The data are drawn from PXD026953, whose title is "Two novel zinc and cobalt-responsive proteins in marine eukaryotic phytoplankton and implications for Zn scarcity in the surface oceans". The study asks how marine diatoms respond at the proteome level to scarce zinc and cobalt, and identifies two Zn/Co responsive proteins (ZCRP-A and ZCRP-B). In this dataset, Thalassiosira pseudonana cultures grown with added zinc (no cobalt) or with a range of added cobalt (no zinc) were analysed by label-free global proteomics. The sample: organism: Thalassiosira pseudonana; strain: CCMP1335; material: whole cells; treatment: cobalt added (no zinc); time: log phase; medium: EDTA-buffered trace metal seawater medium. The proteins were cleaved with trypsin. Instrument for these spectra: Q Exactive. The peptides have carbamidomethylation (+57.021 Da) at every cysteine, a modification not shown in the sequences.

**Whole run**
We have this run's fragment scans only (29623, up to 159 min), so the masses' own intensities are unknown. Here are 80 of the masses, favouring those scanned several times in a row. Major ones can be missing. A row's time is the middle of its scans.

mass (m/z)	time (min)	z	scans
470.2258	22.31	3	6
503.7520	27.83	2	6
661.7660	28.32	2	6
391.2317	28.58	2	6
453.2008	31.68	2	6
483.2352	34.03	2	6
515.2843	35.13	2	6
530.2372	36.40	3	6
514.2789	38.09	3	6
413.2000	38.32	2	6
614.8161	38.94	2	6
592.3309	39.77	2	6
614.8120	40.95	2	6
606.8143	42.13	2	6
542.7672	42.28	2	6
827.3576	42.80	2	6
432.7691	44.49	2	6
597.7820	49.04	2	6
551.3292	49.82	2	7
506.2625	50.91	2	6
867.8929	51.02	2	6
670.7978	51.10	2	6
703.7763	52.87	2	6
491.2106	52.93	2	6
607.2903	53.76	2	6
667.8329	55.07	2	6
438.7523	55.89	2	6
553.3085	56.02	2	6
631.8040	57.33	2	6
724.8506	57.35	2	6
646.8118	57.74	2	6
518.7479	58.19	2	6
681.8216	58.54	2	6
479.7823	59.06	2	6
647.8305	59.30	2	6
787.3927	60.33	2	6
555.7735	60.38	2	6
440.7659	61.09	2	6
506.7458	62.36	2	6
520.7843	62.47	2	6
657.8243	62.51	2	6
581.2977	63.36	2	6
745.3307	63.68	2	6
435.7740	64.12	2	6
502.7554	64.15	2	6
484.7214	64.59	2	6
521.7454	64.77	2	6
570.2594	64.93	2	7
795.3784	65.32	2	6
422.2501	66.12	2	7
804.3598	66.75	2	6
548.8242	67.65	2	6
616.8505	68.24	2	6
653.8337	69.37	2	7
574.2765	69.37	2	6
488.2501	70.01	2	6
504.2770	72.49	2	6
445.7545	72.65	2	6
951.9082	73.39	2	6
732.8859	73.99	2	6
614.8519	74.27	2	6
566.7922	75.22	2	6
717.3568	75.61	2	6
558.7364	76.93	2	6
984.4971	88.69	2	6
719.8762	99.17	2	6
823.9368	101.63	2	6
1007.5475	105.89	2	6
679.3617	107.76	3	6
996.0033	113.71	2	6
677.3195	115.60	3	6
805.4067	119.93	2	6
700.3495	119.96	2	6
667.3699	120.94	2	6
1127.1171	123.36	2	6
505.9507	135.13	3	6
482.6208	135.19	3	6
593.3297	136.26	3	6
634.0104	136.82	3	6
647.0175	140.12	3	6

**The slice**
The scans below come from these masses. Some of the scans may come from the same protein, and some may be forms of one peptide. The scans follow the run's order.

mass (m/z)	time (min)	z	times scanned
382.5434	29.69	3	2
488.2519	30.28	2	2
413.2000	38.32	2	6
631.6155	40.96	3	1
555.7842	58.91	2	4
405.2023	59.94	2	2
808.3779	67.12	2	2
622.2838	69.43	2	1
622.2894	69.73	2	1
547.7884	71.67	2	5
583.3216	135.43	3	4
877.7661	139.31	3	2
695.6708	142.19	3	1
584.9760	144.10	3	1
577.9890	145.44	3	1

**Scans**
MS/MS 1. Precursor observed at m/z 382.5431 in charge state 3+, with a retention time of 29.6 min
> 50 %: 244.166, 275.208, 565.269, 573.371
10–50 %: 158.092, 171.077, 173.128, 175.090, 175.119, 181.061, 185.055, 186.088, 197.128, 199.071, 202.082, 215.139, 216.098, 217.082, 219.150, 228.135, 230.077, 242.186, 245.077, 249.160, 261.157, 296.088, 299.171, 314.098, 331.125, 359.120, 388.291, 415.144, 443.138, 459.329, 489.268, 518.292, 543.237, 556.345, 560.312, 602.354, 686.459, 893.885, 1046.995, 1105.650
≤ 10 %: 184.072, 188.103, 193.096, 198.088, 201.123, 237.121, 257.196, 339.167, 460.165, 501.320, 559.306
Peak assignments:
y2 +KK	275.208
y3 +I	388.291
y4 +A	459.329
y5 +N	573.371
y6 +I	686.459
b2 +TN	216.098
b3 +D	331.125
b4 +E	460.165
y2-H2O	257.196
y5-NH3	556.345
b2-H2O	198.088
b2-NH3	199.071
b3-NH3	314.098
b4-NH3	443.138
a2	188.103
int(INA)	299.171
int(NDE)	359.120
Best hit: TNDEINAIKK
Assignment confidence: 99%

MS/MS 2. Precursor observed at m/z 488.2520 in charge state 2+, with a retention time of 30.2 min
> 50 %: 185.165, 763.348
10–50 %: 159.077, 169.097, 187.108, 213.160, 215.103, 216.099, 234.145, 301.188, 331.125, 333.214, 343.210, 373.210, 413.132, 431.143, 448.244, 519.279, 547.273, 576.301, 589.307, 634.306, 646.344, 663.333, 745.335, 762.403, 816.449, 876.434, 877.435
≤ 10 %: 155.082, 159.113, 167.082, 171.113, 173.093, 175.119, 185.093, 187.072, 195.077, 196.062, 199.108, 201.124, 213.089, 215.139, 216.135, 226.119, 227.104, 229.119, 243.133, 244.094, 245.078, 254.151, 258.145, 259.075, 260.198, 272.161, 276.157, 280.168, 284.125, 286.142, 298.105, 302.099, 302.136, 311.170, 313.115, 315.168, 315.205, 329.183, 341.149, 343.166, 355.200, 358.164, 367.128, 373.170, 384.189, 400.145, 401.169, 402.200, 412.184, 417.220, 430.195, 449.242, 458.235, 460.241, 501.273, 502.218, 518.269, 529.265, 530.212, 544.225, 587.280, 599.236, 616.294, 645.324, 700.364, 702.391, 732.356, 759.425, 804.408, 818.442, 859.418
Peak assignments:
y2 +SK	234.145
y3 +V	333.214
y4 +D	448.244
y5 +A	519.279
y6 +D	634.306
y7 +E	763.348
y8 +L	876.434
b2 +VL	213.160
y2-H2O	216.135
y3-H2O	315.205
y5-H2O	501.273
y6-H2O	616.294
y7-H2O	745.335
y7-H2O++	373.170
a2	185.165
int(DVS-H2O)	284.125
int(ADV)	286.142
int(DAD)	302.099
int(DVS)	302.136
int(LED)	358.164
int(DADV)	401.169
int(EDAD)	431.143
y8 M+1	877.435
Best hit: VLEDADVSK
Assignment confidence: 99%

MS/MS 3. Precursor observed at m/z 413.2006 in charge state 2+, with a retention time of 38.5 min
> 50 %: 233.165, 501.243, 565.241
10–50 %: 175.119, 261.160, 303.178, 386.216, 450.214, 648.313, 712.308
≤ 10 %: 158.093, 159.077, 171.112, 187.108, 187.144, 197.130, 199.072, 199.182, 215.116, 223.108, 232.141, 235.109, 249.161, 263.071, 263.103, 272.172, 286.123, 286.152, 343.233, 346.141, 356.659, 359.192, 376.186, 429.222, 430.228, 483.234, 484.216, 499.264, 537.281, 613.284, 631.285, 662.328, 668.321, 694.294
Peak assignments:
y1 +R	175.119
y2 +G	232.141
y3 +A	303.178
y4 +M(+15.99)	450.214
y5 +D	565.241
y6 +F	712.308
y6++	356.659
b2 +LF	261.160
b3 +D	376.186
y1-NH3	158.093
y2-NH3	215.116
y3-NH3	286.152
y4-CH4SO	386.216
y5-CH4SO	501.243
y6-CH4SO	648.313
y6-H2O	694.294
a2	233.165
int(FD-CO)	235.109
int(DM(+15.99))	263.071
int(FD)	263.103
Best hit: LFDM(+15.99)AGR
Assignment confidence: 99%

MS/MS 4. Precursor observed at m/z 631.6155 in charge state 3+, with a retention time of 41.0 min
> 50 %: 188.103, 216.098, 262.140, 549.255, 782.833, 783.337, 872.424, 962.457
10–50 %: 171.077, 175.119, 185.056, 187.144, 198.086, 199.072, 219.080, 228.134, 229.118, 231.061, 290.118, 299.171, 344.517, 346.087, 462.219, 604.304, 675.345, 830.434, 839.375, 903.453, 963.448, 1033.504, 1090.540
Peak assignments:
y2 +DK	262.140
y4 +AE	462.219
y5 +S	549.255
y9	962.457
y10 +K	1090.540
y14++	782.833
y15++ +L	839.375
b2 +NT	216.098
b2-H2O	198.086
b2-NH3	199.072
a2	188.103
int(NI)	228.134
int(LD)	229.118
int(DD)	231.061
int(DDD)	346.087
y14++ M+1	783.337
Best hit: NTLDDDEKADNISAEDK
Assignment confidence: 90%

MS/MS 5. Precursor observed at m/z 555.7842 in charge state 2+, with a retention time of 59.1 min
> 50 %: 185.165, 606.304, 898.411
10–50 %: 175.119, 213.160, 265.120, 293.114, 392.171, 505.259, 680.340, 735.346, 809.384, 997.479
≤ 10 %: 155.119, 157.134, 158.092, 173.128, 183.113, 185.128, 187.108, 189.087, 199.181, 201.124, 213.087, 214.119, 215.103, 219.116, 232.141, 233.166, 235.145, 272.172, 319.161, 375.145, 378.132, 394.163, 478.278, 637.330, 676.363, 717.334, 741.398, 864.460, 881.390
Peak assignments:
y1 +R	175.119
y2 +G	232.141
y3 +C	392.171
y6 +ETL	735.346
y7 +Y	898.411
y8 +V	997.479
b2 +LV	213.160
y1-NH3	158.092
y3-NH3	375.145
y6-H2O	717.334
y7-NH3	881.390
a2	185.165
int(YE-CO)	265.120
int(YE)	293.114
int(YET)	394.163
Best hit: LVYETLCGR
Assignment confidence: 99%

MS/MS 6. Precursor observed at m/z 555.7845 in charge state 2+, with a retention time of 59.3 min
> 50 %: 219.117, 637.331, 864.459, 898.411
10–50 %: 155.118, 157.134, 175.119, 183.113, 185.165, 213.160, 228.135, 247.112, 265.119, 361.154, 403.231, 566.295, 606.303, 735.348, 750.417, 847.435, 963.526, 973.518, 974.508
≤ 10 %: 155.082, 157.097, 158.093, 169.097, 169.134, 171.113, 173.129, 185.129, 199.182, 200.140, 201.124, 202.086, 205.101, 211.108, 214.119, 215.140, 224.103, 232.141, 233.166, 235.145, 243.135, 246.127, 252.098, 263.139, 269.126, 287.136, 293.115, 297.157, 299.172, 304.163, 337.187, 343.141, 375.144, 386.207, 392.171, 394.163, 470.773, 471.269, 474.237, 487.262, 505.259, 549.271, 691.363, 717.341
Peak assignments:
y1 +R	175.119
y2 +E	304.163
y3 +V	403.231
y4 +Y	566.295
y5 +A	637.331
y6 +L	750.417
y7 +N	864.459
y8 +V	963.526
b2 +M(+15.99)V	247.112
b3 +N	361.154
b4 +L	474.237
y1-NH3	158.093
y2-NH3	287.136
y3-NH3	386.207
y4-NH3	549.271
y7-NH3	847.435
b2-CH4SO	183.113
b3-CH4SO	297.157
b3-H2O	343.141
a2	219.117
int(LA-CO)	157.134
int(LA)	185.129
int(NL-CO)	200.140
int(VN)	214.119
int(NL)	228.135
int(YV-CO)	235.145
int(YV)	263.139
int(NLA)	299.172
Best hit: M(+15.99)VNLAYVER
Assignment confidence: 99%
Likely also present: LVYETLCGR (2+, m/z 555.78): b2 213.160, y2 232.141, y3 392.171, y4 505.259, y5 606.303, y6 735.348, y7 898.411

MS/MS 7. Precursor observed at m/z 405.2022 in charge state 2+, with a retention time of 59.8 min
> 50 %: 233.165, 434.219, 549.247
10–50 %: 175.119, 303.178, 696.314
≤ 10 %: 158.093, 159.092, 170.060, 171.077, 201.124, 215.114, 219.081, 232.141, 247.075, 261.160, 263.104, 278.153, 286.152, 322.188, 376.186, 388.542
Compared with scan 3, the neutral mass is about 16.00 Da lighter. Shared peaks include scan 3's b2, b3, y1, y2 and y3. Moved by the same mass: scan 3's y4 to 434.219, y5 to 549.247, y6 to 696.314.
Peak assignments:
y1 +R	175.119
y2 +G	232.141
y3 +A	303.178
y4 +M	434.219
y5 +D	549.247
y6 +F	696.314
b2 +LF	261.160
b3 +D	376.186
y1-NH3	158.093
y2-NH3	215.114
y3-NH3	286.152
a2	233.165
int(DM-CO)	219.081
int(DM)	247.075
int(FD)	263.104
Best hit: LFDMAGR
Assignment confidence: 99%

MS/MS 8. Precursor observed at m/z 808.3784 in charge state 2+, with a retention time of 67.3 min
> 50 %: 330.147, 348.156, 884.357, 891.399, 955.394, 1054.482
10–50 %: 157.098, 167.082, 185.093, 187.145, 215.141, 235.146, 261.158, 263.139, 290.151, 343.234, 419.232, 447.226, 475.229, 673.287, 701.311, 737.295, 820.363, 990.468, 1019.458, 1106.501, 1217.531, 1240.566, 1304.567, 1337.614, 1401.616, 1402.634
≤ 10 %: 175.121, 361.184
Peak assignments:
y1 +R	175.121
y3 +GE	361.184
y4 +N	475.229
y6 +M(+15.99)D	737.295
y7 +F	884.357
y8 +A	955.394
y9 +V	1054.482
y10 +Y	1217.531
y11 +S	1304.567
y12 +P	1401.616
y12++	701.311
b2 +IT	215.141
y7-CH4SO	820.363
y8-CH4SO	891.399
y9-CH4SO	990.468
y11-CH4SO	1240.566
y12-CH4SO	1337.614
a2	187.145
int(PS-CO)	157.098
int(PS-H2O)	167.082
int(PS)	185.093
int(YV-CO)	235.146
int(YV)	263.139
int(PSY-H2O)	330.147
int(PSY)	348.156
int(PSYV)	447.226
Best hit: ITPSYVAFM(+15.99)DNGER
Assignment confidence: 99%

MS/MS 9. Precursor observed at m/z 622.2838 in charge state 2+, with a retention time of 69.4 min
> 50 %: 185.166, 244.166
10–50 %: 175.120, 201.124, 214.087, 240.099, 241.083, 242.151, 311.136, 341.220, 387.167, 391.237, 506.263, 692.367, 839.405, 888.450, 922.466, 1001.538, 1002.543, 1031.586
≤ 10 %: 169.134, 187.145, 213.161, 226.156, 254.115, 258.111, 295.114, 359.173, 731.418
Peak assignments:
y2 +PK	244.166
y3 +F	391.237
y4 +D	506.263
y6 +SV	692.367
y7 +M(+15.99)	839.405
b2 +EQ	258.111
y2-H2O	226.156
b2-H2O	240.099
b2-NH3	241.083
b3-H2O	387.167
int(FM(+15.99))	295.114
Best hit: EQFM(+15.99)SVDFPK
Assignment confidence: 99%

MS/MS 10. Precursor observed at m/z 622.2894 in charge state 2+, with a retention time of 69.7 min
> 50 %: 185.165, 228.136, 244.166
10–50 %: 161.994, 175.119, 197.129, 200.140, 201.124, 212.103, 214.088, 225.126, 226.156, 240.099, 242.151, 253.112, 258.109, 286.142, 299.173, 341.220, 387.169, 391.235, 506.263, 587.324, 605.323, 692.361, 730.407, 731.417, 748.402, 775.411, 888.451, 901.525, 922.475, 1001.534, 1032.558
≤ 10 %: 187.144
The same precursor as scan 9 and at about the same time. Shared peaks include that scan's b2, y2, y3, y4 and y6.
Peak assignments:
y2 +PK	244.166
y3 +F	391.235
y4 +D	506.263
y6 +SV	692.361
b2 +EQ	258.109
y2-H2O	226.156
y5-H2O	587.324
y8-CH4SO	922.475
b2-H2O	240.099
b3-H2O	387.169
Best hit: EQFM(+15.99)SVDFPK
Assignment confidence: 99%

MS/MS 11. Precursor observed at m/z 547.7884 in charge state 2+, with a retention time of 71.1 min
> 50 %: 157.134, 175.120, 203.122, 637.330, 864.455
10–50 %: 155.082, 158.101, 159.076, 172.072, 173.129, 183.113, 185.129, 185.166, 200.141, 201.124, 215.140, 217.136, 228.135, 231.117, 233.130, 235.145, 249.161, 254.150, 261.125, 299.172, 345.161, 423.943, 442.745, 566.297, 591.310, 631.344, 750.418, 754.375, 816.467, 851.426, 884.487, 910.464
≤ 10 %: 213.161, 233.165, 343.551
Relative to scan 6, the neutral mass is about 15.99 Da lighter. The peaks in common include that scan's y1, y4, y5, y6 and y7. Shifted by that mass: scan 6's b2 to 231.117, b3 to 345.161.
Peak assignments:
y1 +R	175.120
y4 +YVE	566.297
y5 +A	637.330
y6 +L	750.418
y7 +N	864.455
b2 +MV	231.117
b3 +N	345.161
a2	203.122
int(LA-CO)	157.134
int(LA)	185.129
int(NL-CO)	200.141
int(NL)	228.135
int(NLA)	299.172
Best hit: MVNLAYVER
Assignment confidence: 99%

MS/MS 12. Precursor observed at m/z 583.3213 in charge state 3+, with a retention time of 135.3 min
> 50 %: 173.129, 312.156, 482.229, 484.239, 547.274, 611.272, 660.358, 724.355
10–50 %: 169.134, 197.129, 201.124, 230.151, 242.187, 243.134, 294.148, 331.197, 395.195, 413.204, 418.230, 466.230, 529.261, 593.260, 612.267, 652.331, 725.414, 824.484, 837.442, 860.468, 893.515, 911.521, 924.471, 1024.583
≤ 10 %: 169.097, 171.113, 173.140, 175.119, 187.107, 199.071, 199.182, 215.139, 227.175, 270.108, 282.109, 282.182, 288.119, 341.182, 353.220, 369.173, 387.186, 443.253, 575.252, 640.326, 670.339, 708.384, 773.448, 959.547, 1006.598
Peak assignments:
y2 +M(+15.99)K	294.148
y3 +T	395.195
y4 +S	482.229
y5 +E	611.272
y6 +I	724.355
y7 +I	837.442
y8 +S	924.471
b2 +LK	242.187
b7	725.414
b8 +V	824.484
b9 +S	911.521
y2-CH4SO	230.151
y3-CH4SO	331.197
y4-CH4SO	418.230
y5-CH4SO	547.274
y5-H2O	593.260
y6-CH4SO	660.358
y8-CH4SO	860.468
y9-CH4SO	959.547
b7-NH3	708.384
b9-H2O	893.515
b10-H2O	1006.598
int(VS-H2O)	169.097
int(PV-CO)	169.134
int(AV)	171.113
int(SI-CO)	173.129
int(VS)	187.107
int(PV)	197.129
int(II-CO)	199.182
int(SI)	201.124
int(IE-CO)	215.139
int(II)	227.175
int(IE)	243.134
int(DTA-H2O)	270.108
int(DTA)	288.119
int(PVD)	312.156
int(VDTA)	387.186
int(PVDT)	413.204
int(SIIE)	443.253
int(PVDTA)	484.239
Best hit: LKPVDTAVSIIESTM(+15.99)K
Assignment confidence: 99%

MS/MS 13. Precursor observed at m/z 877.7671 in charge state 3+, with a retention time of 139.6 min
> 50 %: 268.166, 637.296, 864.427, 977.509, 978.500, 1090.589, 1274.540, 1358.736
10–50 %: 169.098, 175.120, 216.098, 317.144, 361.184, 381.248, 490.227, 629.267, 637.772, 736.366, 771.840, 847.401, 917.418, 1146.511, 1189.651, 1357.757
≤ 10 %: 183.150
Peak assignments:
y1 +R	175.120
y3 +GE	361.184
y4 +E	490.227
y5 +F	637.296
y6 +V	736.366
y7 +Q	864.427
y8 +I	977.509
y9 +L	1090.589
y10 +V	1189.651
y12 +PA	1357.757
b2 +SQ	216.098
b3 +T	317.144
b8	917.418
b11 +DNQ	1274.540
b11++	637.772
y7-NH3	847.401
b11-NH3++	629.267
int(PA)	169.098
int(PAV)	268.166
int(PAVL)	381.248
Best hit: SQTFSTHQDNQPAVLIQVFEGER
Assignment confidence: 99%

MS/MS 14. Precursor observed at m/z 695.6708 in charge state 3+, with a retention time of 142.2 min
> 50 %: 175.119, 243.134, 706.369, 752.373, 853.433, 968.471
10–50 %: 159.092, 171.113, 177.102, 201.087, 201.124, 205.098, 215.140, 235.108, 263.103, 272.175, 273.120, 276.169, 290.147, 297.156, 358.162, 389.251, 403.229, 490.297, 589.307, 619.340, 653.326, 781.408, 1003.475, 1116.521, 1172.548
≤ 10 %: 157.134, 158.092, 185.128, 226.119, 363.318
Peak assignments:
y1 +R	175.119
y2 +T	276.169
y3 +L	389.251
y4 +T	490.297
y5 +E	619.340
y6 +S	706.369
y7 +F	853.433
y8 +D	968.471
y10 +GF	1172.548
b2 +LE	243.134
y1-NH3	158.092
a2	215.140
int(LA-CO)	157.134
int(GF-CO)	177.102
int(LA)	185.128
int(AE)	201.087
int(GF)	205.098
int(FS)	235.108
int(FD)	263.103
int(IED)	358.162
Best hit: LEIEDLAEGFDFSETLTR
Assignment confidence: 99%

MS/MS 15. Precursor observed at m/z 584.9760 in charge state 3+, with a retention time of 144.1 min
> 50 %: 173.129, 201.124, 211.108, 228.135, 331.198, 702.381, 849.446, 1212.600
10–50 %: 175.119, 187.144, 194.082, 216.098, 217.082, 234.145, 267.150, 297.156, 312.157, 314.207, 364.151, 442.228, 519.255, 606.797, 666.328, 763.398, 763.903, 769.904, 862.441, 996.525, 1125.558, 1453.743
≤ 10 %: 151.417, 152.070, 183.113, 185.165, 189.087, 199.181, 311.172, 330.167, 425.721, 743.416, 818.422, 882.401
Peak assignments:
y2 +SK	234.145
y3 +P	331.198
y7	702.381
y8 +F	849.446
y9 +F	996.525
y10 +E	1125.558
y11 +S	1212.600
y11++	606.797
y14++ +SLI	763.398
b2 +VQ	228.135
y4-H2O	442.228
y15-H2O++	818.422
b2-NH3	211.108
b3-H2O	297.156
int(SL-CO)	173.129
int(SL-H2O)	183.113
int(SE-CO)	189.087
int(SL)	201.124
int(QS)	216.098
int(SE)	217.082
int(ISE-H2O)	312.157
int(SLI)	314.207
int(ISE)	330.167
int(SEF)	364.151
y14++ M+1	763.903
Best hit: VQSLISEFFGGKEPSK
Assignment confidence: 99%

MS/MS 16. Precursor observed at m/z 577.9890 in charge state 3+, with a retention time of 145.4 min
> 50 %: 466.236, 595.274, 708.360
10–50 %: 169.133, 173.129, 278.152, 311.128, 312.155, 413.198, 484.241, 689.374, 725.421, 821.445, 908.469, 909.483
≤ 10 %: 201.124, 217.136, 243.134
Relative to scan 12, the neutral mass is about 16.00 Da lighter. The peaks in common include that scan's b7. Shifted by that mass: that scan's y2 to 278.152, y4 to 466.236, y5 to 595.274, y6 to 708.360, y7 to 821.445.
Peak assignments:
y2 +MK	278.152
y4 +ST	466.236
y5 +E	595.274
y6 +I	708.360
y7 +I	821.445
y8 +S	908.469
b7	725.421
int(SI-CO)	173.129
int(SI)	201.124
int(IE)	243.134
int(PVD)	312.155
int(PVDTA)	484.241
Best hit: LKPVDTAVSIIESTMK
Assignment confidence: 90%

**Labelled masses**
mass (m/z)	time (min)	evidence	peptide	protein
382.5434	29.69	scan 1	TNDEINAIKK	Ca2+-dependent membrane-binding protein annexin (B8BV10)
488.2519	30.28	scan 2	VLEDADVSK	Heat shock protein/chaperone (B8BWB9)
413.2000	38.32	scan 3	LFDM(+15.99)AGR	Ca2+-dependent membrane-binding protein annexin (B8BV10)
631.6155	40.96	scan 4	NTLDDDEKADNISAEDK	Heat shock protein/chaperone (B8BWB9)
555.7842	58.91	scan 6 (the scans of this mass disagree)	M(+15.99)VNLAYVER	Ca2+-dependent membrane-binding protein annexin (B8BV10)
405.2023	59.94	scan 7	LFDMAGR	Ca2+-dependent membrane-binding protein annexin (B8BV10)
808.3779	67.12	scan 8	ITPSYVAFM(+15.99)DNGER	Heat shock protein/chaperone (B8BWB9)
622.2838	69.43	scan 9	EQFM(+15.99)SVDFPK	Glutathione s-transferase (B8LCI6)
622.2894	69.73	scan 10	EQFM(+15.99)SVDFPK	Glutathione s-transferase (B8LCI6)
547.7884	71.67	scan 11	MVNLAYVER	Ca2+-dependent membrane-binding protein annexin (B8BV10)
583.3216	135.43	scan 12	LKPVDTAVSIIESTM(+15.99)K	Ca2+-dependent membrane-binding protein annexin (B8BV10)
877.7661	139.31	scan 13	SQTFSTHQDNQPAVLIQVFEGER	Heat shock protein/chaperone (B8BWB9)
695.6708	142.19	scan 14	LEIEDLAEGFDFSETLTR	Heat shock protein/chaperone (B8BWB9)
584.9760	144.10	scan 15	VQSLISEFFGGKEPSK	Heat shock protein/chaperone (B8BWB9)
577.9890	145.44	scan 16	LKPVDTAVSIIESTMK	Ca2+-dependent membrane-binding protein annexin (B8BV10)

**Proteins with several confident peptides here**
- Scans 1, 3, 5, 6, 7, 11, 12 and 16: 5 peptides of Ca2+-dependent membrane-binding protein annexin (THAPSDRAFT_268316, B8BV10, Thalassiosira pseudonana). These scans cover residues 113-131, 184-190, 210-218 and 247-262 of its 323 residues.
- Scans 2, 4, 8, 13, 14 and 15: 6 peptides of Heat shock protein/chaperone (hsp70_4, B8BWB9, Thalassiosira pseudonana). These scans cover residues 50-63, 295-312, 333-341, 359-374, 438-460 and 564-580 of its 644 residues.